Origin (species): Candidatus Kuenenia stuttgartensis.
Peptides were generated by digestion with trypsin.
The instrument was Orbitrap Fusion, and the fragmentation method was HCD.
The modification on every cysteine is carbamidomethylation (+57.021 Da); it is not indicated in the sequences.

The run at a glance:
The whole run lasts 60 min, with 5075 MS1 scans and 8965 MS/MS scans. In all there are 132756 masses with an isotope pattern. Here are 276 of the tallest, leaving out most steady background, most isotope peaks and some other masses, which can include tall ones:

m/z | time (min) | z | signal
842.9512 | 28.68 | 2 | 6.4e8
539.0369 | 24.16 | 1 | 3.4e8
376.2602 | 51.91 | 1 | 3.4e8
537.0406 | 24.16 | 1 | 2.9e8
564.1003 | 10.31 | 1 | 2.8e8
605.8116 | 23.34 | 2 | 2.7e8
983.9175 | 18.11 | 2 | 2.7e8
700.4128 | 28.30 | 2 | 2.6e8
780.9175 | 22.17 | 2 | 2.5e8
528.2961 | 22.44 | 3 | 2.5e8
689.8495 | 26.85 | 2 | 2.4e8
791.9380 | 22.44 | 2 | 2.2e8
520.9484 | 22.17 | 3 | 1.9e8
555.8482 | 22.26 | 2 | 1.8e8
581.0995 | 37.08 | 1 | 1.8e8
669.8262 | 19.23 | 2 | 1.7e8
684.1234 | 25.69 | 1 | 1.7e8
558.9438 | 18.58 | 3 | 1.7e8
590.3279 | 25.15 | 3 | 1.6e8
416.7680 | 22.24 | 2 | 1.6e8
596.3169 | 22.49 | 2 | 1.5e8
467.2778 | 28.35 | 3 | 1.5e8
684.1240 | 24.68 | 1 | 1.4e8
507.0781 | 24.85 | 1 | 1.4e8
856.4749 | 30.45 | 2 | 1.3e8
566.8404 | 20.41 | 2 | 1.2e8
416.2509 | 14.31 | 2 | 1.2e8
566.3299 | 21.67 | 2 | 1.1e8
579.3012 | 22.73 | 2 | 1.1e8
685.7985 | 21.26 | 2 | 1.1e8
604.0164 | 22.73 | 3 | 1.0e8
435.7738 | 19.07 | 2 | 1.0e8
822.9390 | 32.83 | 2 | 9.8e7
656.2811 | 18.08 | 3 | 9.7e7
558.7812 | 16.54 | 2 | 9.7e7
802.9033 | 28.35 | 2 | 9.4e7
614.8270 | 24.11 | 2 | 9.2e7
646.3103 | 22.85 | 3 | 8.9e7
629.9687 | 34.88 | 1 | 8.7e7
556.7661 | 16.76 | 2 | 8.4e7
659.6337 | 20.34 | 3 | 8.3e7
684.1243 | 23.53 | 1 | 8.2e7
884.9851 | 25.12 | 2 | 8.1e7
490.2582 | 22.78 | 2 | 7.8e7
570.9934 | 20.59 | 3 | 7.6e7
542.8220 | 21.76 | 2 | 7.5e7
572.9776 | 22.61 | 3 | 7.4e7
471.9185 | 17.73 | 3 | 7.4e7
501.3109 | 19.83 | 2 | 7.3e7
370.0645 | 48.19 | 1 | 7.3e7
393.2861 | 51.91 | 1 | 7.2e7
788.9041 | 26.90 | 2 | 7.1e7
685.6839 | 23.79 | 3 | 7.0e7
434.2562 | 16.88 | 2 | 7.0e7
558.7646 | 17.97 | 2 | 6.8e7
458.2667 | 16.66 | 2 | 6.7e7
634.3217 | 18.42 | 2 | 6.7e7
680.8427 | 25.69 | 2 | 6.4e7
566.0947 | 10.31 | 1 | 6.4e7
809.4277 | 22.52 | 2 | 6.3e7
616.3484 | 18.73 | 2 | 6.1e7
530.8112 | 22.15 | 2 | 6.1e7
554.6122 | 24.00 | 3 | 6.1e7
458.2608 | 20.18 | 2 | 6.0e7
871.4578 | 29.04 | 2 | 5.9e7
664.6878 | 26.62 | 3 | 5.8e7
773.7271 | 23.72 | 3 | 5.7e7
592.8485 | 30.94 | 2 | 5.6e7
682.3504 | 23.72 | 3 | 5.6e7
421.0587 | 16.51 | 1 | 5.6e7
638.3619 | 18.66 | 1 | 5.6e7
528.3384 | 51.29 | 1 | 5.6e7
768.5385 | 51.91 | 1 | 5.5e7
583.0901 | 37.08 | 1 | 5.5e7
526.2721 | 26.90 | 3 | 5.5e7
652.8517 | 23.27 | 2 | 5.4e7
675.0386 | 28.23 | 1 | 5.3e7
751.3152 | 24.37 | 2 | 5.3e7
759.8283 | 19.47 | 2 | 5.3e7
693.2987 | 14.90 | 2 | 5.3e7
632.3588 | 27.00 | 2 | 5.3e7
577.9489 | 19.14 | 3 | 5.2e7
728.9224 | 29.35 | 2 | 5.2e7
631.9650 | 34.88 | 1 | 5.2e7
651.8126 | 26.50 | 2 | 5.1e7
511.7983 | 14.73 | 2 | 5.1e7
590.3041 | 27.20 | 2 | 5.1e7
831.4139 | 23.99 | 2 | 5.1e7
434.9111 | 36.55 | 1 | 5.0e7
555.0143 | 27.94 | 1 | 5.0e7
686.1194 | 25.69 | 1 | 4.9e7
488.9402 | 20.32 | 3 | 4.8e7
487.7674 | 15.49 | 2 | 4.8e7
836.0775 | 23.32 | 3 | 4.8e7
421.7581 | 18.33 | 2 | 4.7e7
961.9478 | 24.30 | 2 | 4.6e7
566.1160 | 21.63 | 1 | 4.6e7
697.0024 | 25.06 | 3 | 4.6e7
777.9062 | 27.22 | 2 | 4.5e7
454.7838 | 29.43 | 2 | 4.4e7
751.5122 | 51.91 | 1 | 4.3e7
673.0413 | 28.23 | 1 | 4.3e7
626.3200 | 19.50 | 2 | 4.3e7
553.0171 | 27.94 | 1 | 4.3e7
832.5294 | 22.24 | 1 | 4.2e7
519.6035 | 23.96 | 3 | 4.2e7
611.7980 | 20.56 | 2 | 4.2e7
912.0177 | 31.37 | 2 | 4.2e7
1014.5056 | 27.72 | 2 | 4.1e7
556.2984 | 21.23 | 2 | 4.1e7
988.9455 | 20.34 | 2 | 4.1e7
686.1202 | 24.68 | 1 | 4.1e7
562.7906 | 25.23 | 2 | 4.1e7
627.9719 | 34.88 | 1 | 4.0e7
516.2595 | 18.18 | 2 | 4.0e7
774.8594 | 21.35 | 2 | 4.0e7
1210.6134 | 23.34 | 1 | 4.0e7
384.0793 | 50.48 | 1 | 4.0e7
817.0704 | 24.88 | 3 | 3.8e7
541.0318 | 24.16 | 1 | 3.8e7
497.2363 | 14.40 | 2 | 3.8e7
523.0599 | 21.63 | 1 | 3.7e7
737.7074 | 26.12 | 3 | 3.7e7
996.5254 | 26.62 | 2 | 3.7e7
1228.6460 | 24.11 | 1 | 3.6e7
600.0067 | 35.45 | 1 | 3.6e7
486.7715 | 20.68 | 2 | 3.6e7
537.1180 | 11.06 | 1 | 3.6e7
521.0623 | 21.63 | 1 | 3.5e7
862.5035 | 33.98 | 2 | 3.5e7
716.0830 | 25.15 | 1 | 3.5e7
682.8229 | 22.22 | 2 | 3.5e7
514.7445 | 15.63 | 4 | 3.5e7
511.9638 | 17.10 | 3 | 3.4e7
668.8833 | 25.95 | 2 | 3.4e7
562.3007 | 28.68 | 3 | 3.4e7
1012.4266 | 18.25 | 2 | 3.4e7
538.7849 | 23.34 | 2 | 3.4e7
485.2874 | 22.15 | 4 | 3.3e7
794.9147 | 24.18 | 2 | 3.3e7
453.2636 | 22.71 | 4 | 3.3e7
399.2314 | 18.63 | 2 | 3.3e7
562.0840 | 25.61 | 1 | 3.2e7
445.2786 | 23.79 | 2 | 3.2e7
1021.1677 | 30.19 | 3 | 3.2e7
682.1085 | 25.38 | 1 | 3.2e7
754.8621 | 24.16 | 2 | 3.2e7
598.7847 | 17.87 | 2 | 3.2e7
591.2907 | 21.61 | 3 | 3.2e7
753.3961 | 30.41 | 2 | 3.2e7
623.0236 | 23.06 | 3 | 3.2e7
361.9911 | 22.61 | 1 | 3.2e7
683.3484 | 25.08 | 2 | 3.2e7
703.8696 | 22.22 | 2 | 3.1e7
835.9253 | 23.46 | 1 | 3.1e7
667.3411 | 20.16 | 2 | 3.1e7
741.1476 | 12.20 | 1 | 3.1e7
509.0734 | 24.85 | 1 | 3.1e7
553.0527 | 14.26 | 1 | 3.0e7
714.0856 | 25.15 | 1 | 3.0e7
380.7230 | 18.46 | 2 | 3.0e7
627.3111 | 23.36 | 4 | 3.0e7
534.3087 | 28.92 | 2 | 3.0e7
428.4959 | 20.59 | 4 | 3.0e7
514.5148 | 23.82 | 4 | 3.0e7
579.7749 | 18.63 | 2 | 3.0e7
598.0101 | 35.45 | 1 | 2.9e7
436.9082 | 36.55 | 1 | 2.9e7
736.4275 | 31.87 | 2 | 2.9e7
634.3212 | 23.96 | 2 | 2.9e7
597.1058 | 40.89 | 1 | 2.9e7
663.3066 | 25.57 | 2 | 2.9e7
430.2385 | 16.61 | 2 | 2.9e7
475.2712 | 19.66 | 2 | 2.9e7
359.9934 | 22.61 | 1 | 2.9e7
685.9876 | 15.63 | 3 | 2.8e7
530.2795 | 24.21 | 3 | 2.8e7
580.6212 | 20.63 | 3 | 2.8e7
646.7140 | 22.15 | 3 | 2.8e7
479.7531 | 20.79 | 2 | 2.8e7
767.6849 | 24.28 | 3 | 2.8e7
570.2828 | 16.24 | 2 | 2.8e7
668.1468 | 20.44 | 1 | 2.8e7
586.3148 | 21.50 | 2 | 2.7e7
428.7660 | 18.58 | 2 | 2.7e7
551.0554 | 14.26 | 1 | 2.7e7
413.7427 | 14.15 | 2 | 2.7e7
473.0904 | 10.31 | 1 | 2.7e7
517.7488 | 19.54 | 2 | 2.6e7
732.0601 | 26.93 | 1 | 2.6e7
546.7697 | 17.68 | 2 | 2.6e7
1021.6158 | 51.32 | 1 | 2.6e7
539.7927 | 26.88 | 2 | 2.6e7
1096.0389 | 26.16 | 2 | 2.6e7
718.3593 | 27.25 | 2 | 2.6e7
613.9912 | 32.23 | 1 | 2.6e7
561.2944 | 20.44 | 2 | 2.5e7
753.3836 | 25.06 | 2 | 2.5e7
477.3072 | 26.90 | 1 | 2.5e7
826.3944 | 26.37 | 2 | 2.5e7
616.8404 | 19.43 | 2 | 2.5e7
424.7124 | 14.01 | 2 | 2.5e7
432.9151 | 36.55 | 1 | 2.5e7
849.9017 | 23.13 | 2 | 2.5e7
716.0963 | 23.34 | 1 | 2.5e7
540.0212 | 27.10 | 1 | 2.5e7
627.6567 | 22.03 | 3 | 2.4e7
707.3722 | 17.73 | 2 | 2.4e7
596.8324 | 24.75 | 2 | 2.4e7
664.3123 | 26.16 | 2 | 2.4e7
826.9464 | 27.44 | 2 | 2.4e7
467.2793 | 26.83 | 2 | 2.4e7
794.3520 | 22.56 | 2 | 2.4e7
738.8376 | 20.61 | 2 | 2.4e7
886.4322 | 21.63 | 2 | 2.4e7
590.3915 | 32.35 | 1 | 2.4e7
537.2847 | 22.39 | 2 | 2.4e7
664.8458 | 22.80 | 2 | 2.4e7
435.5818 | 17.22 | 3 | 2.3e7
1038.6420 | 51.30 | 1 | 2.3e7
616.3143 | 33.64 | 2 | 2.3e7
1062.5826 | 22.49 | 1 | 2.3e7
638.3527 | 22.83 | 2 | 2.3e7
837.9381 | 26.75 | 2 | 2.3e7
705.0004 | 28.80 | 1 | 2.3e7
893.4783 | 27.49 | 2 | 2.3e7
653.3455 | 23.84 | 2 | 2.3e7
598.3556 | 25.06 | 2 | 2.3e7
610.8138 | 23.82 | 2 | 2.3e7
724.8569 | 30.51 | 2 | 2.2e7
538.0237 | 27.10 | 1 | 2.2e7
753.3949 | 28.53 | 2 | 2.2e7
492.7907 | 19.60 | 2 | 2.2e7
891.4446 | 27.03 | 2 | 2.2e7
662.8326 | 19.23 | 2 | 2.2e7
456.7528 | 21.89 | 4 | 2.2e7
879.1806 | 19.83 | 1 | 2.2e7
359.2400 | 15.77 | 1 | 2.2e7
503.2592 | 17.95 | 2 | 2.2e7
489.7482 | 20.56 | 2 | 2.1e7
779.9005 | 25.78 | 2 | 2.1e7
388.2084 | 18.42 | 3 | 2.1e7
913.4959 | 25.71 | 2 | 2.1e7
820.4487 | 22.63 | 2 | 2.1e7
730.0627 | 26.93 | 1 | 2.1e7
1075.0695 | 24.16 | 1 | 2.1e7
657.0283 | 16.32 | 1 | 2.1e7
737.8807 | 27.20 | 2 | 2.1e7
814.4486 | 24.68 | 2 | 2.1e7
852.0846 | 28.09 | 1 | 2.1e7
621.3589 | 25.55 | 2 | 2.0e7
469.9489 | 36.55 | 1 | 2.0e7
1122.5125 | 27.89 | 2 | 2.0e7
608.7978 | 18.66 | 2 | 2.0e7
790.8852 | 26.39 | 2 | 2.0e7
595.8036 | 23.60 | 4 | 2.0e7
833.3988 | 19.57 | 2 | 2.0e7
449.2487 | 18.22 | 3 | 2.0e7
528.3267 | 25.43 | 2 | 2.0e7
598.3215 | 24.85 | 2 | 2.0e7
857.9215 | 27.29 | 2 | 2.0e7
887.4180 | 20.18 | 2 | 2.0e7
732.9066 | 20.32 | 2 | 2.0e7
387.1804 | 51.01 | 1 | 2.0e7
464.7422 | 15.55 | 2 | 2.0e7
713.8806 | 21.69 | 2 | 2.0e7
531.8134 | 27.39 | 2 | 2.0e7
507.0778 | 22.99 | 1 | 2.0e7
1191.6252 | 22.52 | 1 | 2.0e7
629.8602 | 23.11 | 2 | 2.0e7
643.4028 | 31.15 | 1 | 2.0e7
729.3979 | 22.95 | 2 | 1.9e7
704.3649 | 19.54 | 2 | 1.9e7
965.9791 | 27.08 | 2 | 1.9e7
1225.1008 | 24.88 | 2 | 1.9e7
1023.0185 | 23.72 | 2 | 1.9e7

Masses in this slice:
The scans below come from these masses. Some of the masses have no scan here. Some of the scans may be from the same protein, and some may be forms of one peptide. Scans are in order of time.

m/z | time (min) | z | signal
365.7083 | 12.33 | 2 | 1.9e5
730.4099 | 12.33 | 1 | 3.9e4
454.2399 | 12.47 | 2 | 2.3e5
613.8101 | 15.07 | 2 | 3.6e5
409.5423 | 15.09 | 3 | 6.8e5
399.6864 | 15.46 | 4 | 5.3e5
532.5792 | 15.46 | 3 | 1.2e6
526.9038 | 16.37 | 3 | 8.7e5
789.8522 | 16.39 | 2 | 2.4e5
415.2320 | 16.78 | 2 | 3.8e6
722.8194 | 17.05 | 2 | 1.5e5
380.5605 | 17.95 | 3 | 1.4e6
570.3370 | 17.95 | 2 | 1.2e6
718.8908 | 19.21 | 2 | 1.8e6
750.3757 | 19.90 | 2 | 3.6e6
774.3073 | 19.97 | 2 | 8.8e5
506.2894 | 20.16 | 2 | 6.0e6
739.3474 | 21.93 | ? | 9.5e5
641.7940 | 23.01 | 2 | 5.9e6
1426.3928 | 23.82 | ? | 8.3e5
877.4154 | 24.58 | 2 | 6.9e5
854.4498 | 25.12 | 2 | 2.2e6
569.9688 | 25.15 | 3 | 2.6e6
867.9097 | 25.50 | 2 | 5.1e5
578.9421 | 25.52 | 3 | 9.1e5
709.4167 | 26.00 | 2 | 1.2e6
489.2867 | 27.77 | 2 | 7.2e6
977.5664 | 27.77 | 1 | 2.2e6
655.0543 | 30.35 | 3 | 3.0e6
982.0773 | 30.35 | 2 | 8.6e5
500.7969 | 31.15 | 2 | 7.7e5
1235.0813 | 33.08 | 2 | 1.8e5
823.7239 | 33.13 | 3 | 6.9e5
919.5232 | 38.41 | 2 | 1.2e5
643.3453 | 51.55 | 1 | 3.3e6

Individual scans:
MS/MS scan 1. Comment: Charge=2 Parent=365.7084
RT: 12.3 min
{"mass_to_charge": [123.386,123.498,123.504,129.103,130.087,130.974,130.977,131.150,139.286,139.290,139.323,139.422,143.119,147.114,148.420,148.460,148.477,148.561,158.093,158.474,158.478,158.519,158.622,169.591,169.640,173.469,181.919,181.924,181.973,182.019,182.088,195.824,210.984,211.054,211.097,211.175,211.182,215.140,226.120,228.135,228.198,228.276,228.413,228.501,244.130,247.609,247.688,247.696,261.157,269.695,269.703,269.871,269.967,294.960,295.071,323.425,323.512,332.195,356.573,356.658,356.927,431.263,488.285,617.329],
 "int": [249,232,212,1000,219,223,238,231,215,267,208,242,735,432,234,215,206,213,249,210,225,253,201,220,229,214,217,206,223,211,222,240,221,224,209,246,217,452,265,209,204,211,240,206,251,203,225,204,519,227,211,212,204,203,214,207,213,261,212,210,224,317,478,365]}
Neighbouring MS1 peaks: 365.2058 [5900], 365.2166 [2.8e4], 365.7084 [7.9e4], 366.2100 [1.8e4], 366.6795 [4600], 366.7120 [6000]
Candidates:
- IEGGLNK | probable
From: Galactose-1-phosphate uridylyltransferase (KsCSTR_36080, A0A6G7GUU8, Kuenenia stuttgartiensis)
What each peak is:
  129.103 y1-H2O
  130.087 y1-NH3
  147.114 y1
  215.140 a2
  244.130 y2-NH3
  261.157 y2
  431.263 y4
  488.285 y5
  617.329 y6

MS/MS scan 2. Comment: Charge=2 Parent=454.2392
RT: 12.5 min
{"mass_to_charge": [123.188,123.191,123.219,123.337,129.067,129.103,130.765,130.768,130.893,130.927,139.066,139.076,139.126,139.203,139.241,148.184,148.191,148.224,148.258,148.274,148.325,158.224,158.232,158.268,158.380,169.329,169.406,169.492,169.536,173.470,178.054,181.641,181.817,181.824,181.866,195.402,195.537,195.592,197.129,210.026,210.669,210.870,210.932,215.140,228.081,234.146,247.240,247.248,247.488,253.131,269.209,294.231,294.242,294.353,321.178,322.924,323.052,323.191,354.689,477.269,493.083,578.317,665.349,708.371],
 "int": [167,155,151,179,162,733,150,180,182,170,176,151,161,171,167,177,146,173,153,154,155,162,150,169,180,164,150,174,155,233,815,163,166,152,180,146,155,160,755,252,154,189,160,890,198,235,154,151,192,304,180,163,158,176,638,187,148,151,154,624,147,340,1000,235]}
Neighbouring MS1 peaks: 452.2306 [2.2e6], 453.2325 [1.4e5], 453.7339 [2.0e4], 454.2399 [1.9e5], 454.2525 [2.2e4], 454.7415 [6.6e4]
Candidates:
- EISTGVSSK | secure
From: Riboflavin biosynthesis protein RibBA (ribA, Q1Q2L0, Kuenenia stuttgartiensis)
What each peak is:
  129.103 y1-H2O
  215.140 a2
  234.146 y2
  321.178 y3
  477.269 y5
  578.317 y6
  665.349 y7

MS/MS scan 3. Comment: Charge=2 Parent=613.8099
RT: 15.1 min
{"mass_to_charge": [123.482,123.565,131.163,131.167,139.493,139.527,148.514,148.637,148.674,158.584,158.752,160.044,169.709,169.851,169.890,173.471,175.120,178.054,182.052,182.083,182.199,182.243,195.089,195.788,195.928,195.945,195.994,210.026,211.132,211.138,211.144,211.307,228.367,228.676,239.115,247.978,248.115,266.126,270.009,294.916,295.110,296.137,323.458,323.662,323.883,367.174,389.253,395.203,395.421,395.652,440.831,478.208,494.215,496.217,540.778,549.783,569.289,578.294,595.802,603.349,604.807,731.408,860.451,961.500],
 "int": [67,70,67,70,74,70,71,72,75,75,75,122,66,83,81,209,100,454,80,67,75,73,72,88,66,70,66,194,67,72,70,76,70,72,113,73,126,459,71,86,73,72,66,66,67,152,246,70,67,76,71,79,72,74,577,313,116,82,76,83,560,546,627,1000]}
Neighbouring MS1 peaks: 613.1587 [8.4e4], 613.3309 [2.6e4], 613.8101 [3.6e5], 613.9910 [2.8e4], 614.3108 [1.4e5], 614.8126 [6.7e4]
Candidates:
- AGHTEGAVDLTR | secure
From: Riboflavin biosynthesis protein RibBA (ribA, Q1Q2L0, Kuenenia stuttgartiensis)
What each peak is:
  175.120 y1
  195.089 int(GH)
  239.115 int(HT)
  248.115 b3-H2O
  266.126 b3
  296.137 int(GHT)
  367.174 b4
  389.253 y3
  478.208 b5-H2O
  496.217 b5
  540.778 y10-H2O²⁺
  549.783 y10²⁺
  569.289 y11-H2O²⁺
  578.294 y11²⁺
  603.349 y5
  604.807 parent-H2O²⁺
  731.408 y7
  860.451 y8
  961.500 y9

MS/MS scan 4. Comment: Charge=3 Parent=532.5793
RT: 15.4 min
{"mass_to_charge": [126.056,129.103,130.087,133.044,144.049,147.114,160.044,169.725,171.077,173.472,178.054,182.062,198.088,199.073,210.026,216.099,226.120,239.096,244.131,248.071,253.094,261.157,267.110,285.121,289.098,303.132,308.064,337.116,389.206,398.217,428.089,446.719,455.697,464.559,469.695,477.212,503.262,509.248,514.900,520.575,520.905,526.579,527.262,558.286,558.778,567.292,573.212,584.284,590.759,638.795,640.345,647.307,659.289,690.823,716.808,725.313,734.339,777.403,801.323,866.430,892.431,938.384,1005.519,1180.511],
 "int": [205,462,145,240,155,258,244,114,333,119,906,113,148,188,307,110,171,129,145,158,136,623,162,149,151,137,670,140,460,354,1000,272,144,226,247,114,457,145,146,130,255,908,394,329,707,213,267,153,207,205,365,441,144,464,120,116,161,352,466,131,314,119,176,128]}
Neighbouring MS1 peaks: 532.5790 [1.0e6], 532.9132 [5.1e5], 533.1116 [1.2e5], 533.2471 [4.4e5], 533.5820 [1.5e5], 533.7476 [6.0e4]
Candidates:
- QSSCQLDHIEHNK | secure
From: Iron-sulfur cluster carrier protein (parA_4, A0A2C9CGY8, Kuenenia stuttgartiensis)
What each peak is:
  129.103 y1-H2O
  130.087 y1-NH3
  133.044 immonium C(cam)
  147.114 y1
  198.088 b2-H2O
  199.073 b2-NH3
  216.099 b2
  244.131 y2-NH3
  248.071 int(SC)
  253.094 int(DH)
  261.157 y2
  267.110 int(EH)
  285.121 b3-H2O
  289.098 int(CQ)
  303.132 b3
  389.206 y6²⁺
  398.217 y3
  446.719 y7²⁺
  469.695 b8-H2O²⁺
  503.262 y8²⁺
  509.248 y4-H2O
  526.579 parent-H2O³⁺
  527.262 y4
  558.286 y9-H2O²⁺
  558.778 y9-NH3²⁺
  567.292 y9²⁺
  573.212 b5-H2O
  590.759 b10-H2O²⁺
  638.795 y10-NH3²⁺
  640.345 y5
  647.307 y10²⁺
  659.289 b11-H2O²⁺
  690.823 y11²⁺
  716.808 b12-NH3²⁺
  725.313 b12²⁺
  734.339 y12²⁺
  777.403 y6
  801.323 b7-H2O
  892.431 y7
  938.384 b8-H2O
  1005.519 y8
  1180.511 b10-H2O

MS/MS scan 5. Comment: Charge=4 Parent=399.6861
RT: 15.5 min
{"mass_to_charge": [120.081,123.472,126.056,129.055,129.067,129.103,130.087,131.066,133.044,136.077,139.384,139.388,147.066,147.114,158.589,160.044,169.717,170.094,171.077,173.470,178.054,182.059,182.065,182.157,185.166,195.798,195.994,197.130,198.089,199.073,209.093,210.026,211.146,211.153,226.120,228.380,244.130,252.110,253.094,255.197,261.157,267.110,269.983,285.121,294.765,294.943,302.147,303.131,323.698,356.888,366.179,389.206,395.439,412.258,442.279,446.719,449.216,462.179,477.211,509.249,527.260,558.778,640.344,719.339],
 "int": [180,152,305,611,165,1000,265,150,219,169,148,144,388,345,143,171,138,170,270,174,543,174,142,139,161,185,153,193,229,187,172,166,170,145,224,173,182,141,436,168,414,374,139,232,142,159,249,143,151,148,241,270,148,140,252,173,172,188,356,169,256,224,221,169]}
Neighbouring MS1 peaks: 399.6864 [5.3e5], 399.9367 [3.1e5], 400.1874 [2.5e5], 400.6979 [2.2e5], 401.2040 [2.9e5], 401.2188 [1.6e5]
The same neutral mass as scan 4, at another charge and at about the same time. Recurring here: scan 4's b3, y1, y2, y4, y5, y6²⁺ and y7²⁺.
Candidates:
- QSSCQLDHIEHNK | secure
From: Iron-sulfur cluster carrier protein (parA_4, A0A2C9CGY8, Kuenenia stuttgartiensis)
What each peak is:
  129.103 y1-H2O
  130.087 y1-NH3
  133.044 immonium C(cam)
  147.114 y1
  198.089 b2-H2O
  199.073 b2-NH3
  244.130 y2-NH3
  261.157 y2
  285.121 b3-H2O
  303.131 b3
  366.179 int(LDH)
  389.206 y6²⁺
  446.719 y7²⁺
  509.249 y4-H2O
  527.260 y4
  558.778 y9-NH3²⁺
  640.344 y5

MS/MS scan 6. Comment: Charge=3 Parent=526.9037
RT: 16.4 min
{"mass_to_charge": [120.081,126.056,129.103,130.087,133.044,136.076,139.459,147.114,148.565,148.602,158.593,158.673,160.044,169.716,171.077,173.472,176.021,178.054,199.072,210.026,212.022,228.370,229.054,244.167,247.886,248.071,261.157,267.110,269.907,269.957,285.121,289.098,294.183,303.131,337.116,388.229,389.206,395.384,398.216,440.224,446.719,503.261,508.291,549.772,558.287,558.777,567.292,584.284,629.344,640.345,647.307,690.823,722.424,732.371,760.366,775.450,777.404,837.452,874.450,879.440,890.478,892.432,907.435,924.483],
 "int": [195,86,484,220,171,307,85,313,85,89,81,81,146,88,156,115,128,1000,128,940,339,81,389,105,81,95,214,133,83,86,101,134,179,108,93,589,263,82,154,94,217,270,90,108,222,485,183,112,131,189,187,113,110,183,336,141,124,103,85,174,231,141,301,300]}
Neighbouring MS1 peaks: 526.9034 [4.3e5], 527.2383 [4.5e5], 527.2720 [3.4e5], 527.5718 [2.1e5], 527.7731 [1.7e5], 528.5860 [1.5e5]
Relative to scan 5, the neutral mass is about 17.03 Da lighter. The peaks in common include scan 5's y1, y2, y5, y6²⁺ and y7²⁺.
Candidates:
- (pyro)-QSSCQLDHIEHNK | secure
From: Iron-sulfur cluster carrier protein (parA_4, A0A2C9CGY8, Kuenenia stuttgartiensis)
What each peak is:
  129.103 y1-H2O
  130.087 y1-NH3
  133.044 immonium C(cam)
  147.114 y1
  171.077 a2
  199.072 b2
  261.157 y2
  389.206 y6²⁺
  398.216 y3
  446.719 y7²⁺
  503.261 y8²⁺
  558.287 y9-H2O²⁺
  558.777 y9-NH3²⁺
  567.292 y9²⁺
  640.345 y5
  647.307 y10²⁺
  690.823 y11²⁺
  777.404 y6
  892.432 y7

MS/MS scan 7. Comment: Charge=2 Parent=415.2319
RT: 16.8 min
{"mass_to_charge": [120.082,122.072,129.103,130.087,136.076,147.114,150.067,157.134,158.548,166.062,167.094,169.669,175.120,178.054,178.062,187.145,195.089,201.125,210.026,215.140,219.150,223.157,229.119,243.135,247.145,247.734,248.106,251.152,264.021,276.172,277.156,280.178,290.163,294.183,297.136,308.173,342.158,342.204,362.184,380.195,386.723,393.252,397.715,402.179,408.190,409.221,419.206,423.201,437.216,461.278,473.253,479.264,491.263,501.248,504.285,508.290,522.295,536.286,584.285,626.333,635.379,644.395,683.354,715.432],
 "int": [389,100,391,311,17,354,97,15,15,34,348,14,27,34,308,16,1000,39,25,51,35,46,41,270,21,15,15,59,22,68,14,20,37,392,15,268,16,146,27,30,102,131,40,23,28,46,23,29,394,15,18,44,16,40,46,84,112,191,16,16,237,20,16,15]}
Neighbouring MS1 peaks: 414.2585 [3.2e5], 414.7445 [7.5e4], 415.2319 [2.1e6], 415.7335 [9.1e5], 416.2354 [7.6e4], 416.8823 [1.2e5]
Candidates:
- GHIEVFK | secure
From: Iron-sulfur cluster carrier protein (parA_4, A0A2C9CGY8, Kuenenia stuttgartiensis)
What each peak is:
  120.082 immonium F
  129.103 y1-H2O
  130.087 y1-NH3
  147.114 y1
  167.094 a2
  195.089 b2
  201.125 int(EV-CO)
  215.140 int(IE-CO)
  219.150 int(VF-CO)
  223.157 int(HI-CO)
  229.119 int(EV)
  243.135 int(IE)
  247.145 int(VF)
  251.152 int(HI)
  276.172 y2-H2O
  277.156 y2-NH3
  280.178 a3
  290.163 b3-H2O
  294.183 y2
  308.173 b3
  342.204 int(IEV)
  362.184 int(HIE-H2O)
  380.195 int(HIE)
  386.723 y6²⁺
  393.252 y3
  409.221 a4
  419.206 b4-H2O
  437.216 b4
  479.264 int(HIEV)
  504.285 y4-H2O
  508.290 a5
  522.295 y4
  536.286 b5
  635.379 y5
  683.354 b6

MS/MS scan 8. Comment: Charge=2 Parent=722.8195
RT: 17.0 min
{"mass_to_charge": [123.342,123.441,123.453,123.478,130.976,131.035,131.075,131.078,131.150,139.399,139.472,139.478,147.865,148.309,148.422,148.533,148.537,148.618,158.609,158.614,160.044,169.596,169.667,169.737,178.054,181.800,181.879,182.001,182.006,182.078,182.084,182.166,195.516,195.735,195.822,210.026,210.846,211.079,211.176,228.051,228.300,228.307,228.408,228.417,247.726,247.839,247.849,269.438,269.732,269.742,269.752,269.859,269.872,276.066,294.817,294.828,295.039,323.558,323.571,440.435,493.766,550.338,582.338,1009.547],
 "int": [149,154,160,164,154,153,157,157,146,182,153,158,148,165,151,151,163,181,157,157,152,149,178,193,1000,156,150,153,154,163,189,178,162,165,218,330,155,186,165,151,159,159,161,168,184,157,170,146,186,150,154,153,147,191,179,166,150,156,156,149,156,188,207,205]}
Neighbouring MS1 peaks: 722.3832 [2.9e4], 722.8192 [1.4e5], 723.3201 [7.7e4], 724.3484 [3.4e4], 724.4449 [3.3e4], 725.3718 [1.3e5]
Candidates:
- CDCGEQLHNALK | probable
From: Riboflavin biosynthesis protein RibBA (ribA, Q1Q2L0, Kuenenia stuttgartiensis)
What each peak is:
  276.066 b2
  582.338 y5
  1009.547 y9

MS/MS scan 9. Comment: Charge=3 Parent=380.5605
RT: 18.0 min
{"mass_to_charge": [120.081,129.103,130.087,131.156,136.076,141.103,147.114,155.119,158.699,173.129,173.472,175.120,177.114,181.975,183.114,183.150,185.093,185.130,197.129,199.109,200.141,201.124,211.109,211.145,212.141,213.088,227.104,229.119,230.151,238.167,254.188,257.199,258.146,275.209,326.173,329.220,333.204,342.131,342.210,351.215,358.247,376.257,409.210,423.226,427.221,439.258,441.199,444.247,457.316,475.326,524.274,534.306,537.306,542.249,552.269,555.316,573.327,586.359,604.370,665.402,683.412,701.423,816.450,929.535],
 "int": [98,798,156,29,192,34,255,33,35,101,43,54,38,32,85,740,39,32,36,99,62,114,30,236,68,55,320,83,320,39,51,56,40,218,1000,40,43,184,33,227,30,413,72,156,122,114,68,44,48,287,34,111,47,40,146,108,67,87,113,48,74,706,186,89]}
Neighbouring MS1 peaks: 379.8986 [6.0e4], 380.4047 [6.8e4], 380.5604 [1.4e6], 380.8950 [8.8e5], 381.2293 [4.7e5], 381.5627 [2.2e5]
Candidates:
- IPLDPEVTKK | secure
From: Iron-sulfur cluster carrier protein (parA_4, A0A2C9CGY8, Kuenenia stuttgartiensis)
What each peak is:
  129.103 y1-H2O
  130.087 y1-NH3
  147.114 y1
  173.129 int(VT-CO)
  183.114 int(VT-H2O)
  183.150 a2
  185.093 int(DP-CO)
  199.109 int(PE-CO)
  201.124 int(VT)
  211.145 b2
  212.141 int(TK-H2O)
  213.088 int(DP)
  227.104 int(PE)
  229.119 int(LD)
  230.151 int(TK)
  238.167 y4²⁺
  257.199 y2-H2O
  275.209 y2
  326.173 int(PLD)
  329.220 int(VTK)
  342.131 int(DPE)
  342.210 y6-H2O²⁺
  351.215 y6²⁺
  358.247 y3-H2O
  376.257 y3
  423.226 int(PLDP)
  427.221 int(PEVT)
  439.258 b4
  441.199 int(DPEV)
  457.316 y4-H2O
  475.326 y4
  552.269 int(PLDPE)
  555.316 int(PEVTK)
  586.359 y5-H2O
  604.370 y5
  683.412 y6-H2O
  701.423 y6
  816.450 y7
  929.535 y8

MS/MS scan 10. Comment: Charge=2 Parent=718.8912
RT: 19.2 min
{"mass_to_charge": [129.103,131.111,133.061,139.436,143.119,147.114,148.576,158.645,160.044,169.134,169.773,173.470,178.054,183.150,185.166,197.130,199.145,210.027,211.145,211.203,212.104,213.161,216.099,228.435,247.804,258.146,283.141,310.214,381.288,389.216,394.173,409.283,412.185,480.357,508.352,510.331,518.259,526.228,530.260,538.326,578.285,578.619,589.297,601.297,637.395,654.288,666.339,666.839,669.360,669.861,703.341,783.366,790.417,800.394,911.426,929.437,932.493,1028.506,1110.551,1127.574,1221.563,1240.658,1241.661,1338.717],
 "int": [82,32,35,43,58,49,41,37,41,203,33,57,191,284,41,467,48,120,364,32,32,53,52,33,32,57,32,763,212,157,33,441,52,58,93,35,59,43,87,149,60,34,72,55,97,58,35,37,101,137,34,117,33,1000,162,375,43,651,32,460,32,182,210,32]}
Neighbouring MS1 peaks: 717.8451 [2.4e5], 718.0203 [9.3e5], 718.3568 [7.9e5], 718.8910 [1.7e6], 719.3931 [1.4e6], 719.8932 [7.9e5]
Candidates:
- VPIVVEPNAENQK | secure
From: Riboflavin biosynthesis protein RibBA (ribA, Q1Q2L0, Kuenenia stuttgartiensis)
What each peak is:
  129.103 y1-H2O
  147.114 y1
  169.134 a2
  183.150 int(PI-CO)
  185.166 int(IV-CO)
  197.130 b2
  199.145 int(VV)
  211.145 int(PI)
  212.104 int(PN)
  213.161 int(IV)
  258.146 y2-NH3
  283.141 int(PNA)
  310.214 b3
  381.288 a4
  389.216 y3
  409.283 b4
  412.185 int(EPNA)
  480.357 a5
  508.352 b5
  518.259 y4
  526.228 int(PNAEN)
  538.326 int(PIVVE)
  589.297 y5
  637.395 b6
  654.288 int(PNAENQ)
  669.360 y12²⁺
  669.861 y12²⁺ M+1
  703.341 y6
  783.366 y7-NH3
  800.394 y7
  911.426 y8-H2O
  929.437 y8
  1028.506 y9
  1110.551 y10-NH3
  1127.574 y10
  1240.658 y11
  1241.661 y11 M+1

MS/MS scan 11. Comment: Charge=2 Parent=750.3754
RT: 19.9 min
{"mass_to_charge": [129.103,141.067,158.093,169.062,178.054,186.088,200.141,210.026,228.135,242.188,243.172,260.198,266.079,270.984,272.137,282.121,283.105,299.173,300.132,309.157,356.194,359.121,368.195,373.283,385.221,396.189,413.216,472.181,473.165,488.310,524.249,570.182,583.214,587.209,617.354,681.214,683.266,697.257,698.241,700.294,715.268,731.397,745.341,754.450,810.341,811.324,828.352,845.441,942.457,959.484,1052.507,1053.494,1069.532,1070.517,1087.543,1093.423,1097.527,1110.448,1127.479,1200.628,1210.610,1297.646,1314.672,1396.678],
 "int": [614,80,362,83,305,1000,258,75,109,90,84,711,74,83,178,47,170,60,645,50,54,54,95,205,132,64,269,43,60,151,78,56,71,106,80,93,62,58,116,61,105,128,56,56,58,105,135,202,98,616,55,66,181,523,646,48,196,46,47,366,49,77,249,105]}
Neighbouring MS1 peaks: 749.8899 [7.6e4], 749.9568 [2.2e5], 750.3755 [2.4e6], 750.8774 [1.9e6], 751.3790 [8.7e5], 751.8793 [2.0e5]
Candidates:
- NANIQNNNEDIKL | secure
From: Galactose-1-phosphate uridylyltransferase (KsCSTR_36080, A0A6G7GUU8, Kuenenia stuttgartiensis)
What each peak is:
  158.093 a2
  169.062 b2-NH3
  186.088 b2
  200.141 int(NI-CO)
  228.135 int(NI)
  242.188 y2-H2O
  243.172 y2-NH3
  260.198 y2
  272.137 a3
  282.121 b3-H2O
  283.105 b3-NH3
  299.173 int(ANI)
  300.132 b3
  356.194 int(NIQ)
  359.121 int(NED)
  373.283 y3
  385.221 a4
  396.189 b4-NH3
  413.216 b4
  472.181 int(NNNE)
  473.165 int(NNED)
  488.310 y4
  524.249 b5-NH3
  617.354 y5
  731.397 y6
  845.441 y7
  942.457 y8-NH3
  959.484 y8
  1069.532 y9-H2O
  1070.517 y9-NH3
  1087.543 y9
  1110.448 b10-NH3
  1127.479 b10
  1200.628 y10
  1297.646 y11-NH3
  1314.672 y11

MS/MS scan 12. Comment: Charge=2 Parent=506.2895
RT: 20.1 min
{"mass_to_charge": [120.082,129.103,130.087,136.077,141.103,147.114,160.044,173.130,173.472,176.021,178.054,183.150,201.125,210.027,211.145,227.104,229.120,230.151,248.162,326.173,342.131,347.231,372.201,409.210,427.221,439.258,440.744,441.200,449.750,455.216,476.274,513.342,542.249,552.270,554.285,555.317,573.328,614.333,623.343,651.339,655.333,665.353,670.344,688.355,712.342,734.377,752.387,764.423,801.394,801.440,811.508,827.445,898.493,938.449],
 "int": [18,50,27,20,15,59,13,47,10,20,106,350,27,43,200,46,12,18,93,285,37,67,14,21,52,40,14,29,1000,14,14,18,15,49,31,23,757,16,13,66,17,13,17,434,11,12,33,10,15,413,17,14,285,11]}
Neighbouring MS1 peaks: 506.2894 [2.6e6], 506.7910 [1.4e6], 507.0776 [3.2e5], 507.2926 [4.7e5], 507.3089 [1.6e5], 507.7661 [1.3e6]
Relative to scan 9, the neutral mass is about 128.10 Da lighter. Recurring here: that scan's b2, b4 and y1. Moved by the same mass: that scan's y3 to 248.162 (y2 here), y4 to 347.231 (y3 here), y5 to 476.274 (y4 here), y6 to 573.328 (y5 here), y7 to 688.355 (y6 here).
Candidates:
- IPLDPEVTK | secure
From: Iron-sulfur cluster carrier protein (parA_4, A0A2C9CGY8, Kuenenia stuttgartiensis)
What each peak is:
  129.103 y1-H2O
  130.087 y1-NH3
  147.114 y1
  173.130 int(VT-CO)
  183.150 a2
  201.125 int(VT)
  211.145 b2
  227.104 int(PE)
  229.120 int(LD)
  230.151 y2-H2O
  248.162 y2
  326.173 int(PLD)
  342.131 int(DPE)
  347.231 y3
  427.221 int(PEVT)
  439.258 b4
  440.744 y8-H2O²⁺
  441.200 int(DPEV)
  449.750 y8²⁺
  455.216 int(LDPE)
  476.274 y4
  552.270 int(PLDPE)
  555.317 y5-H2O
  573.328 y5
  651.339 int(PLDPEV)
  665.353 b6
  670.344 y6-H2O
  688.355 y6
  764.423 b7
  801.440 y7
  898.493 y8

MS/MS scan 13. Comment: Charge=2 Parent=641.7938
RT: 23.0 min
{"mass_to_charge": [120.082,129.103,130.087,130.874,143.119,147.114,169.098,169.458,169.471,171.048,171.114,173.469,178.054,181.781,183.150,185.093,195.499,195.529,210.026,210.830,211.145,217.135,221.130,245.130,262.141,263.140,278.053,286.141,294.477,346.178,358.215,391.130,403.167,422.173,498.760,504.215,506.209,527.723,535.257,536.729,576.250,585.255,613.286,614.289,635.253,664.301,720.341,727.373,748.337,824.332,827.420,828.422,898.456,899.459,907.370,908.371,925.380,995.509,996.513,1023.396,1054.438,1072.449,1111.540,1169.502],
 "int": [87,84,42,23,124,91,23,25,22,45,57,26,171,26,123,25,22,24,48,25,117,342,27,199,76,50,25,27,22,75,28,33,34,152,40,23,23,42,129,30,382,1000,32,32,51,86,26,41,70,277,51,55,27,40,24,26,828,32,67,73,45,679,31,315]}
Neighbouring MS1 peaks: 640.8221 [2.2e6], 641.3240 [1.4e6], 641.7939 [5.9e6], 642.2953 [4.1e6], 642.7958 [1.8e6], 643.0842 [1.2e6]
Candidates:
- IPFTCELCDK | secure
From: Iron-sulfur cluster carrier protein (parA_4, A0A2C9CGY8, Kuenenia stuttgartiensis)
What each peak is:
  120.082 immonium F
  129.103 y1-H2O
  130.087 y1-NH3
  147.114 y1
  183.150 a2
  211.145 b2
  217.135 int(PF-CO)
  245.130 int(PF)
  262.141 y2
  346.178 int(PFT)
  358.215 b3
  391.130 int(TCE)
  403.167 int(CEL)
  422.173 y3
  504.215 int(TCEL)
  506.209 int(PFTC)
  527.723 y8-H2O²⁺
  535.257 y4
  536.729 y8²⁺
  576.250 y9-H2O²⁺
  585.255 y9²⁺
  635.253 int(PFTCE)
  664.301 y5
  720.341 a6
  748.337 b6
  824.332 y6
  907.370 y7-H2O
  908.371 y7-H2O M+1
  925.380 y7
  1054.438 y8-H2O
  1072.449 y8
  1169.502 y9

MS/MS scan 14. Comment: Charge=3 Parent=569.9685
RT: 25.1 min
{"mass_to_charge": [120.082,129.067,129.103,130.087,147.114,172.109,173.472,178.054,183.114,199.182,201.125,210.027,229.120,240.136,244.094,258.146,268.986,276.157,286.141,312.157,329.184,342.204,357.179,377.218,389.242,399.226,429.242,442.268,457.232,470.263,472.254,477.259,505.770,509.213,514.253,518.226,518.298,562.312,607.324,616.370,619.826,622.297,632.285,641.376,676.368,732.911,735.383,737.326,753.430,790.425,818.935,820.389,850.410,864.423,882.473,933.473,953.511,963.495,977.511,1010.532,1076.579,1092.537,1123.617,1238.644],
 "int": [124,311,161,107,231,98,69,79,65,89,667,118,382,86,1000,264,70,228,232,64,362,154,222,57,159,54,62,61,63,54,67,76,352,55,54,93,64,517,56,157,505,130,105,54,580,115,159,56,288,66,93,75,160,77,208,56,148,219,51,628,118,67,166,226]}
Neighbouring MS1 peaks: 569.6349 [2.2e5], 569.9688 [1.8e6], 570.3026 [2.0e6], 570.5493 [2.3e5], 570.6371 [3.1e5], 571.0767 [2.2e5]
Candidates:
- AGDILDLGAEHNIIEK | secure
From: Protein RecA (recA, Q1PYI7, Kuenenia stuttgartiensis)
What each peak is:
  129.067 b2
  129.103 y1-H2O
  130.087 y1-NH3
  147.114 y1
  201.125 int(DI-CO)
  229.120 int(DI)
  244.094 b3
  258.146 y2-H2O
  276.157 y2
  286.141 int(GDI)
  329.184 a4
  342.204 int(DIL)
  357.179 b4
  377.218 y6²⁺
  389.242 y3
  399.226 int(GDIL)
  442.268 a5
  457.232 int(DILD)
  470.263 b5
  477.259 y8²⁺
  505.770 y9²⁺
  562.312 y10²⁺
  616.370 y5
  619.826 y11²⁺
  676.368 y12²⁺
  732.911 y13²⁺
  753.430 y6
  790.425 y14²⁺
  818.935 y15²⁺
  882.473 y7
  953.511 y8
  1010.532 y9
  1092.537 b11
  1123.617 y10
  1238.644 y11

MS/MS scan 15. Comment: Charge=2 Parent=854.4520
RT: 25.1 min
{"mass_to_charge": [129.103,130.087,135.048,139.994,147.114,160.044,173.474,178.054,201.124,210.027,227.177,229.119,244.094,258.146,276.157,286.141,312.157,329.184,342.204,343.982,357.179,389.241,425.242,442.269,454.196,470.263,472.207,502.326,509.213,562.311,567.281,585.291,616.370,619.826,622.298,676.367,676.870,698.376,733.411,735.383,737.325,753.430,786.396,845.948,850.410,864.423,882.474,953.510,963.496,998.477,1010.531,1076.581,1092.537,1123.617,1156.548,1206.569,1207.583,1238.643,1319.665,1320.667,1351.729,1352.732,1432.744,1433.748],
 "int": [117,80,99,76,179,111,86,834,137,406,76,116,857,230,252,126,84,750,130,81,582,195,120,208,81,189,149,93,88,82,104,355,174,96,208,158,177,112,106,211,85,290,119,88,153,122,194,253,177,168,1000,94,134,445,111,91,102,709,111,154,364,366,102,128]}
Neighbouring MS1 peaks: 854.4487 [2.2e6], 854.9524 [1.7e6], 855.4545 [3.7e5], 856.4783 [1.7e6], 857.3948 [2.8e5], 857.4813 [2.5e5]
The same neutral mass as scan 14, in a different charge state and at about the same time. The peaks in common include scan 14's y7, y8, y9, y10, y10²⁺, y11, y11²⁺ and y12²⁺.
Candidates:
- AGDILDLGAEHNIIEK | secure
From: Protein RecA (recA, Q1PYI7, Kuenenia stuttgartiensis)
What each peak is:
  129.103 y1-H2O
  130.087 y1-NH3
  147.114 y1
  201.124 int(DI-CO)
  227.177 int(IL)
  229.119 int(DI)
  244.094 b3
  258.146 y2-H2O
  276.157 y2
  286.141 int(GDI)
  329.184 a4
  342.204 int(DIL)
  357.179 b4
  389.241 y3
  442.269 a5
  470.263 b5
  502.326 y4
  562.311 y10²⁺
  567.281 b6-H2O
  585.291 b6
  616.370 y5
  619.826 y11²⁺
  676.367 y12²⁺
  676.870 y12²⁺ M+1
  698.376 b7
  753.430 y6
  845.948 parent-NH3²⁺
  882.474 y7
  953.510 y8
  1010.531 y9
  1092.537 b11
  1123.617 y10
  1238.643 y11
  1319.665 b13
  1320.667 b13 M+1
  1351.729 y12
  1352.732 y12 M+1
  1432.744 b14
  1433.748 b14 M+1

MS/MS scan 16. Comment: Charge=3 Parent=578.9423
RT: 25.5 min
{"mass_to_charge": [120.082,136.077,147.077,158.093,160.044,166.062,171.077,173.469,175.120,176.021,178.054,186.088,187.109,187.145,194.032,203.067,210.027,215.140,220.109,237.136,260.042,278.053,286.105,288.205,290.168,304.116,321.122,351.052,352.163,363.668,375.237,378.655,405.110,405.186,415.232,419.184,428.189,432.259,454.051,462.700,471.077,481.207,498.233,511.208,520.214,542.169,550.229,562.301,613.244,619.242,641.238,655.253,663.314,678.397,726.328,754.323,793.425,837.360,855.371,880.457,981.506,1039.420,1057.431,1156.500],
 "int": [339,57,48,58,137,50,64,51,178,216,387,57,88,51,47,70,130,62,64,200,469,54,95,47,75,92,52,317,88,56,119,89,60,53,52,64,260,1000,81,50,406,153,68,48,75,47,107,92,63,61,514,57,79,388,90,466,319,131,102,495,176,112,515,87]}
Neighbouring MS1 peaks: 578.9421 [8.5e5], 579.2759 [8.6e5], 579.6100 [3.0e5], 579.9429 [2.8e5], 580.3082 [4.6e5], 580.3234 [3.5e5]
Candidates:
- VHDECLTSDVFGSLR | secure
From: Riboflavin biosynthesis protein RibBA (ribA, Q1Q2L0, Kuenenia stuttgartiensis)
What each peak is:
  120.082 immonium F
  158.093 y1-NH3
  175.120 y1
  187.145 int(LT-CO)
  203.067 int(SD)
  215.140 int(LT)
  237.136 b2
  286.105 int(TSD-H2O)
  288.205 y2
  290.168 y5²⁺
  304.116 int(TSD)
  321.122 b5²⁺
  352.163 b3
  375.237 y3
  405.110 int(DEC)
  415.232 y4-NH3
  419.184 b7-H2O²⁺
  428.189 b7²⁺
  432.259 y4
  462.700 b8-H2O²⁺
  481.207 b4
  520.214 b9-H2O²⁺
  542.169 int(HDEC)
  562.301 y5-NH3
  613.244 a5
  641.238 b5
  678.397 y6
  726.328 a6
  754.323 b6
  793.425 y7
  837.360 b7-H2O
  855.371 b7
  880.457 y8
  981.506 y9
  1039.420 b9-H2O
  1057.431 b9
  1156.500 b10

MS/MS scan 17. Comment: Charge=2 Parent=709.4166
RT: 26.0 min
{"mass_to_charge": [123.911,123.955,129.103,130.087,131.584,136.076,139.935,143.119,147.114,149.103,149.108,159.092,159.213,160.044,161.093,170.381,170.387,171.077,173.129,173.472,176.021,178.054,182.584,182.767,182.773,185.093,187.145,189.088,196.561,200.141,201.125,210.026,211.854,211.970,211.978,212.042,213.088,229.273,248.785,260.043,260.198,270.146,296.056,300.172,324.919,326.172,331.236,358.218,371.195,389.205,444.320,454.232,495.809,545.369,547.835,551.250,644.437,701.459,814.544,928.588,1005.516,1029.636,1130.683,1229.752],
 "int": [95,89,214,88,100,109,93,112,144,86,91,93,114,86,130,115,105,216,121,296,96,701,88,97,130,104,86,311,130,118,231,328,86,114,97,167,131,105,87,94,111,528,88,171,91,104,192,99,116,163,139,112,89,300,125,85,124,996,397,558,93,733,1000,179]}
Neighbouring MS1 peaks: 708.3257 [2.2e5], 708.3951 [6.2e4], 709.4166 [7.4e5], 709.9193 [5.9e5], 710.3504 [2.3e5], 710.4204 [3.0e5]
Candidates:
- STVTTNLGVTLALK | secure
From: Iron-sulfur cluster carrier protein (parA_4, A0A2C9CGY8, Kuenenia stuttgartiensis)
What each peak is:
  129.103 y1-H2O
  130.087 y1-NH3
  147.114 y1
  161.093 a2
  171.077 b2-H2O
  173.129 int(TV-CO)
  189.088 b2
  201.125 int(TV)
  260.198 y2
  270.146 b3-H2O
  331.236 y3
  371.195 b4-H2O
  389.205 b4
  444.320 y4
  545.369 y5
  644.437 y6
  701.459 y7
  814.544 y8
  928.588 y9
  1029.636 y10
  1130.683 y11
  1229.752 y12

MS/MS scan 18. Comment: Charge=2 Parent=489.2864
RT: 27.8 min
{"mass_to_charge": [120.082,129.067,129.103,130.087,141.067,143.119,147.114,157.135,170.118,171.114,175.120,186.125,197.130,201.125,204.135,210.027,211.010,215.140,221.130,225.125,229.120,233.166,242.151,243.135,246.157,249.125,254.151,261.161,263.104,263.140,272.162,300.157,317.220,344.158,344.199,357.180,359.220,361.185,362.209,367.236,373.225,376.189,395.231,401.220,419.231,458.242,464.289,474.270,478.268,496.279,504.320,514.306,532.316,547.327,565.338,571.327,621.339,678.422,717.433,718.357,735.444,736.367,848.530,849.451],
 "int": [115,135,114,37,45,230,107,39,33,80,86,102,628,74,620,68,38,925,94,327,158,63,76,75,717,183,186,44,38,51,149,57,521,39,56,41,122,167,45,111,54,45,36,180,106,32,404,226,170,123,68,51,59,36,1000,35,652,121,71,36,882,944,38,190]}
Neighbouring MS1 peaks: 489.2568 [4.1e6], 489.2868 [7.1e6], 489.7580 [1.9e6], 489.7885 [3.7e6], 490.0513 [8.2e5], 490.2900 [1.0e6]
Candidates:
- ELGLTFLGK | secure
From: Iron-sulfur cluster carrier protein (parA_4, A0A2C9CGY8, Kuenenia stuttgartiensis)
What each peak is:
  120.082 immonium F
  129.103 y1-H2O
  130.087 y1-NH3
  143.119 int(LG-CO)
  147.114 y1
  171.114 int(LG)
  186.125 y2-H2O
  204.135 y2
  215.140 a2
  221.130 int(TF-CO)
  225.125 b2-H2O
  233.166 int(FL-CO)
  243.135 b2
  249.125 int(TF)
  261.161 int(FL)
  272.162 a3
  300.157 b3
  317.220 y3
  344.199 int(LTF-H2O)
  359.220 y7-H2O²⁺
  362.209 int(LTF)
  395.231 b4-H2O
  419.231 int(GLTF)
  464.289 y4
  496.279 b5-H2O
  547.327 y5-H2O
  565.338 y5
  678.422 y6
  717.433 y7-H2O
  735.444 y7
  848.530 y8
Likely interfering peptide: GALDFLDAR/2 at m/z 489.26, with b2 129.067, y1 175.120, b3 242.151, y2 246.157, b4 357.180, y3 361.185, y4 474.270, y5 621.339, y6 736.367, y7 849.451

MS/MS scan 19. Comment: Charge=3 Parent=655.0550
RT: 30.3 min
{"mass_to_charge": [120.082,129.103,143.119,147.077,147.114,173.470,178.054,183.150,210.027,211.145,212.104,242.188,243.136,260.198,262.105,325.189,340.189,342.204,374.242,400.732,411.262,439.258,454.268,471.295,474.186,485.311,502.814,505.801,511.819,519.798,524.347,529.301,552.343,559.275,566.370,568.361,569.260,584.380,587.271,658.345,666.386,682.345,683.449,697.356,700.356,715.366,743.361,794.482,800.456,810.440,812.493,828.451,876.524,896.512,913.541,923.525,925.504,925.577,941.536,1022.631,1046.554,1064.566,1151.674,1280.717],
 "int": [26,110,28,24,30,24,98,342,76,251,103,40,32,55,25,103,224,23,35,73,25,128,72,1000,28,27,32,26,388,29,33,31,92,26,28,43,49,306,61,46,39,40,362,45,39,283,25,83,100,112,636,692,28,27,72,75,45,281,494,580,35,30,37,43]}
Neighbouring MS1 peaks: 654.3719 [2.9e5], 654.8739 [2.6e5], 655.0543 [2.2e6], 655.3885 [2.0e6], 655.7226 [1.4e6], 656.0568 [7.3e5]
Candidates:
- LKGTEEGILPLEVLPNLK | secure
From: Iron-sulfur cluster carrier protein (parA_4, A0A2C9CGY8, Kuenenia stuttgartiensis)
What each peak is:
  129.103 y1-H2O
  147.114 y1
  183.150 int(LP-CO)
  211.145 int(LP)
  212.104 int(PN)
  242.188 b2
  243.136 int(LE)
  260.198 y2
  325.189 int(LPN)
  340.189 int(PLE)
  342.204 int(LEV)
  374.242 y3
  439.258 int(PLEV)
  454.268 y4-NH3
  471.295 y4
  502.814 y9-H2O²⁺
  511.819 y9²⁺
  519.798 b10²⁺
  529.301 b5
  552.343 int(PLEVL)
  568.361 y10²⁺
  584.380 y5
  658.345 b6
  683.449 y6
  697.356 b7-H2O
  715.366 b7
  794.482 y7-H2O
  800.456 a8
  810.440 b8-H2O
  812.493 y7
  828.451 b8
  913.541 a9
  923.525 b9-H2O
  925.577 y8
  941.536 b9
  1022.631 y9
  1151.674 b11
  1280.717 b12

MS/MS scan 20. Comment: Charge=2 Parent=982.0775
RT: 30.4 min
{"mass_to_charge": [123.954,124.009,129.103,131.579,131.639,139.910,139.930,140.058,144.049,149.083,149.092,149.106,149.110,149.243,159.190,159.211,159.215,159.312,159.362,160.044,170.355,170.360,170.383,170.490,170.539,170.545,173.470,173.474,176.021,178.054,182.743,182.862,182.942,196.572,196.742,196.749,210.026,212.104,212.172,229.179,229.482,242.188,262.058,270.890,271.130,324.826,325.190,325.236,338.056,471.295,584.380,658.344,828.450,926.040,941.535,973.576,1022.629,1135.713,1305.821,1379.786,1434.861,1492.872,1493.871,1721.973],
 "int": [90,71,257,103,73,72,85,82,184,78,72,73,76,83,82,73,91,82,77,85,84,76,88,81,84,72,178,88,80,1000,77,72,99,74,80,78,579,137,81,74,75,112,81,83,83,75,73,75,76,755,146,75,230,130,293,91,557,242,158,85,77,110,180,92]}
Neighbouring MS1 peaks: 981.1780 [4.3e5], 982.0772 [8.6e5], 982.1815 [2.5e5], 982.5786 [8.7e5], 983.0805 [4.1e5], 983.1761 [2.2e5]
Same neutral mass as scan 19, in a different charge state and at about the same time. Recurring here: that scan's b2, b6, b8, b9, y4, y5 and y9.
Candidates:
- LKGTEEGILPLEVLPNLK | probable
From: Iron-sulfur cluster carrier protein (parA_4, A0A2C9CGY8, Kuenenia stuttgartiensis)
What each peak is:
  129.103 y1-H2O
  242.188 b2
  325.190 int(LPN)
  471.295 y4
  584.380 y5
  658.344 b6
  828.450 b8
  941.535 b9
  973.576 parent-NH3²⁺
  1022.629 y9
  1135.713 y10
  1305.821 y12
  1379.786 b13
  1434.861 y13
  1492.872 b14
  1493.871 b14 M+1
  1721.973 y16

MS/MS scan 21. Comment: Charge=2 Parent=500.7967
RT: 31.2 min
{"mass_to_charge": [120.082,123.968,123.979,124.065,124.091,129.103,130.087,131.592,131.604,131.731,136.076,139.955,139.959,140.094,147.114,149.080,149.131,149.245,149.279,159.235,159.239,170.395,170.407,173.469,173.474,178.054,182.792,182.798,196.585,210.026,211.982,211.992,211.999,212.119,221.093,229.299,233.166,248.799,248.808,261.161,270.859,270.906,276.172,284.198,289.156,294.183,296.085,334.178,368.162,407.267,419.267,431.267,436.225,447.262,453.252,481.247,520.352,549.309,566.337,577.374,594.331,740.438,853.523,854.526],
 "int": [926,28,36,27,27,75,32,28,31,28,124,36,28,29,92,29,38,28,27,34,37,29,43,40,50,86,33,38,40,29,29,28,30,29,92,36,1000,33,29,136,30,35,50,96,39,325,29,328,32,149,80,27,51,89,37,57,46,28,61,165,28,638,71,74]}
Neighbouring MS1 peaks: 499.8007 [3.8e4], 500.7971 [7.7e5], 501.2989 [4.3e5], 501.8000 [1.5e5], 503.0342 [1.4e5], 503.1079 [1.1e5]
Candidates:
- FIYGLLFK | secure
From: Galactose-1-phosphate uridylyltransferase (KsCSTR_36080, A0A6G7GUU8, Kuenenia stuttgartiensis)
What each peak is:
  120.082 immonium F
  129.103 y1-H2O
  130.087 y1-NH3
  136.076 immonium Y
  147.114 y1
  221.093 int(YG)
  233.166 a2
  261.161 b2
  276.172 y2-H2O
  284.198 int(GLL)
  294.183 y2
  334.178 int(IYG)
  407.267 y3
  431.267 int(GLLF)
  447.262 int(IYGL)
  453.252 a4
  481.247 b4
  520.352 y4
  566.337 a5
  577.374 y5
  594.331 b5
  740.438 y6
  853.523 y7
  854.526 y7 M+1

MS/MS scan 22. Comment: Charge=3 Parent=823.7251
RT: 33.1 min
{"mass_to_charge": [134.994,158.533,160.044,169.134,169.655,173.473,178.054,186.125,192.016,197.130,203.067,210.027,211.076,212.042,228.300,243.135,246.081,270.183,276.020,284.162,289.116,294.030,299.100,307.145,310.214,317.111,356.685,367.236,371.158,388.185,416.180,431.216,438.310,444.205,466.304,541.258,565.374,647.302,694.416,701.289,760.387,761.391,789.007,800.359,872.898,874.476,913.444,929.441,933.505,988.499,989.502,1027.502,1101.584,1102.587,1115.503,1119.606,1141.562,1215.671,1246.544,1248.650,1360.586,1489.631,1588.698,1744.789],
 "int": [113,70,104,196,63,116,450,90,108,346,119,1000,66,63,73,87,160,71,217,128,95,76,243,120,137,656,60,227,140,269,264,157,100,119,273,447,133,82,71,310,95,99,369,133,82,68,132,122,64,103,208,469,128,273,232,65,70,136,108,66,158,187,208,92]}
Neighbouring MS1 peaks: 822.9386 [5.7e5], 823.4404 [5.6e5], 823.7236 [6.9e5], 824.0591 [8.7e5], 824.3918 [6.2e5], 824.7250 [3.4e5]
Candidates:
- DSNVPVIGVVENMSDLVCPHCK | secure
From: Iron-sulfur cluster carrier protein (parA_4, A0A2C9CGY8, Kuenenia stuttgartiensis)
What each peak is:
  203.067 b2
  270.183 int(VIG)
  289.116 a3
  299.100 b3-H2O
  307.145 y2
  310.214 int(PVI)
  317.111 b3
  367.236 int(PVIG)
  388.185 a4
  416.180 b4
  444.205 y3
  466.304 int(PVIGV)
  541.258 y4
  565.374 int(PVIGVV)
  701.289 y5
  800.359 y6
  872.898 y15²⁺
  913.444 y7
  929.441 y16²⁺
  1027.502 y18²⁺
  1115.503 y9
  1246.544 y10
  1360.586 y11
  1489.631 y12
  1588.698 y13
  1744.789 y15
Likely interfering peptide: STLEILDIINAEDAK/2 at m/z 822.94, with b4 431.216, y6 647.302, y7 760.387, y9 988.499, y10 1101.584

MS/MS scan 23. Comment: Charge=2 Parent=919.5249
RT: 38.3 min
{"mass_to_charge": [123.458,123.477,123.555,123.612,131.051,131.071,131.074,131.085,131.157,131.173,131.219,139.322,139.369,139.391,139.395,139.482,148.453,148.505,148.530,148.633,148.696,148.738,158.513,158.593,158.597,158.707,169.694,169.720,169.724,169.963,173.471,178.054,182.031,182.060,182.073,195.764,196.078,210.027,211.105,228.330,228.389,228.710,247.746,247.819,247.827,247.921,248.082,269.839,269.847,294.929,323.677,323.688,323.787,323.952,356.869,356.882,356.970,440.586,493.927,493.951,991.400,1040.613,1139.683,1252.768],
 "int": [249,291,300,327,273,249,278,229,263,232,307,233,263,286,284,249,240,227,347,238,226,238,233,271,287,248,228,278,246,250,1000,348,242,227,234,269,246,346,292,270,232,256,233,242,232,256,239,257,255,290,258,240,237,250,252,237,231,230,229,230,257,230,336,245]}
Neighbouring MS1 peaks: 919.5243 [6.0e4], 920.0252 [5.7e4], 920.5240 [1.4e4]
Candidates:
- SNAVDVIVIDSVAALVPR | uncertain
From: Protein RecA (recA, Q1PYI7, Kuenenia stuttgartiensis), if the peptide is right
What each peak is:
  1040.613 y10
  1139.683 y11
  1252.768 y12

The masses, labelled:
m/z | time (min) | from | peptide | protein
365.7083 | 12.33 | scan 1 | IEGGLNK | Galactose-1-phosphate uridylyltransferase (A0A6G7GUU8)
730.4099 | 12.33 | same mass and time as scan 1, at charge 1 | IEGGLNK | Galactose-1-phosphate uridylyltransferase (A0A6G7GUU8)
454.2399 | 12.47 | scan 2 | EISTGVSSK | ribA
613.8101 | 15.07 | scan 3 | AGHTEGAVDLTR | ribA
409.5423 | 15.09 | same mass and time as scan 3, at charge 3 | AGHTEGAVDLTR | ribA
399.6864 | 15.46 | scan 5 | QSSCQLDHIEHNK | Iron-sulfur cluster carrier protein (A0A2C9CGY8)
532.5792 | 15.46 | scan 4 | QSSCQLDHIEHNK | Iron-sulfur cluster carrier protein (A0A2C9CGY8)
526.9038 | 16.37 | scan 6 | (pyro)-QSSCQLDHIEHNK | Iron-sulfur cluster carrier protein (A0A2C9CGY8)
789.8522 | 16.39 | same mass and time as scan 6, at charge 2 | (pyro)-QSSCQLDHIEHNK | Iron-sulfur cluster carrier protein (A0A2C9CGY8)
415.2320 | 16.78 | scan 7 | GHIEVFK | Iron-sulfur cluster carrier protein (A0A2C9CGY8)
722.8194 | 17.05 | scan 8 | CDCGEQLHNALK | ribA
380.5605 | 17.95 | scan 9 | IPLDPEVTKK | Iron-sulfur cluster carrier protein (A0A2C9CGY8)
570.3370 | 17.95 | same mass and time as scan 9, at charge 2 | IPLDPEVTKK | Iron-sulfur cluster carrier protein (A0A2C9CGY8)
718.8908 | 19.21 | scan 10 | VPIVVEPNAENQK | ribA
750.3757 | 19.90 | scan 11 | NANIQNNNEDIKL | Galactose-1-phosphate uridylyltransferase (A0A6G7GUU8)
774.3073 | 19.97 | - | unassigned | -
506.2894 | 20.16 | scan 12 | IPLDPEVTK | Iron-sulfur cluster carrier protein (A0A2C9CGY8)
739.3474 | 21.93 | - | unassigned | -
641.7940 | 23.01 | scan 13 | IPFTCELCDK | Iron-sulfur cluster carrier protein (A0A2C9CGY8)
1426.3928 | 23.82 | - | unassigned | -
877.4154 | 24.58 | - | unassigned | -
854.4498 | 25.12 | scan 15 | AGDILDLGAEHNIIEK | recA
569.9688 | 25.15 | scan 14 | AGDILDLGAEHNIIEK | recA
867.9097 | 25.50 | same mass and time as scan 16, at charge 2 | VHDECLTSDVFGSLR | ribA
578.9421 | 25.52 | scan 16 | VHDECLTSDVFGSLR | ribA
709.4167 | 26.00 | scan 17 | STVTTNLGVTLALK | Iron-sulfur cluster carrier protein (A0A2C9CGY8)
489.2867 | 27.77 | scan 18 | ELGLTFLGK | Iron-sulfur cluster carrier protein (A0A2C9CGY8)
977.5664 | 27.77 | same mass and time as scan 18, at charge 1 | ELGLTFLGK | Iron-sulfur cluster carrier protein (A0A2C9CGY8)
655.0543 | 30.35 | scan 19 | LKGTEEGILPLEVLPNLK | Iron-sulfur cluster carrier protein (A0A2C9CGY8)
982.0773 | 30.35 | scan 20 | LKGTEEGILPLEVLPNLK | Iron-sulfur cluster carrier protein (A0A2C9CGY8)
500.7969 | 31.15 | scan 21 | FIYGLLFK | Galactose-1-phosphate uridylyltransferase (A0A6G7GUU8)
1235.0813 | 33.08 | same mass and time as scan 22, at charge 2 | DSNVPVIGVVENMSDLVCPHCK | Iron-sulfur cluster carrier protein (A0A2C9CGY8)
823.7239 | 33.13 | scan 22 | DSNVPVIGVVENMSDLVCPHCK | Iron-sulfur cluster carrier protein (A0A2C9CGY8)
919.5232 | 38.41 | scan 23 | SNAVDVIVIDSVAALVPR (uncertain) | recA, if the peptide is right
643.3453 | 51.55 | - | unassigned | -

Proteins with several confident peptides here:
- Scans 1, 11 and 21: 3 peptides of Galactose-1-phosphate uridylyltransferase (KsCSTR_36080, A0A6G7GUU8, Kuenenia stuttgartiensis). These scans cover residues 84-90, 146-153 and 331-343 of its 343 residues.
- Scans 2, 3, 8, 10 and 16: 5 peptides of Riboflavin biosynthesis protein RibBA (ribA, Q1Q2L0, Kuenenia stuttgartiensis). These scans cover residues 94-102, 141-152, 262-288 and 381-393 of its 408 residues.
- Scans 4, 5, 6, 7, 9, 12, 13, 17, 18, 19, 20 and 22: 9 peptides of Iron-sulfur cluster carrier protein (parA_4, A0A2C9CGY8, Kuenenia stuttgartiensis). These scans cover residues 6-28, 54-67, 94-111, 200-228 and 238-256 of its 317 residues.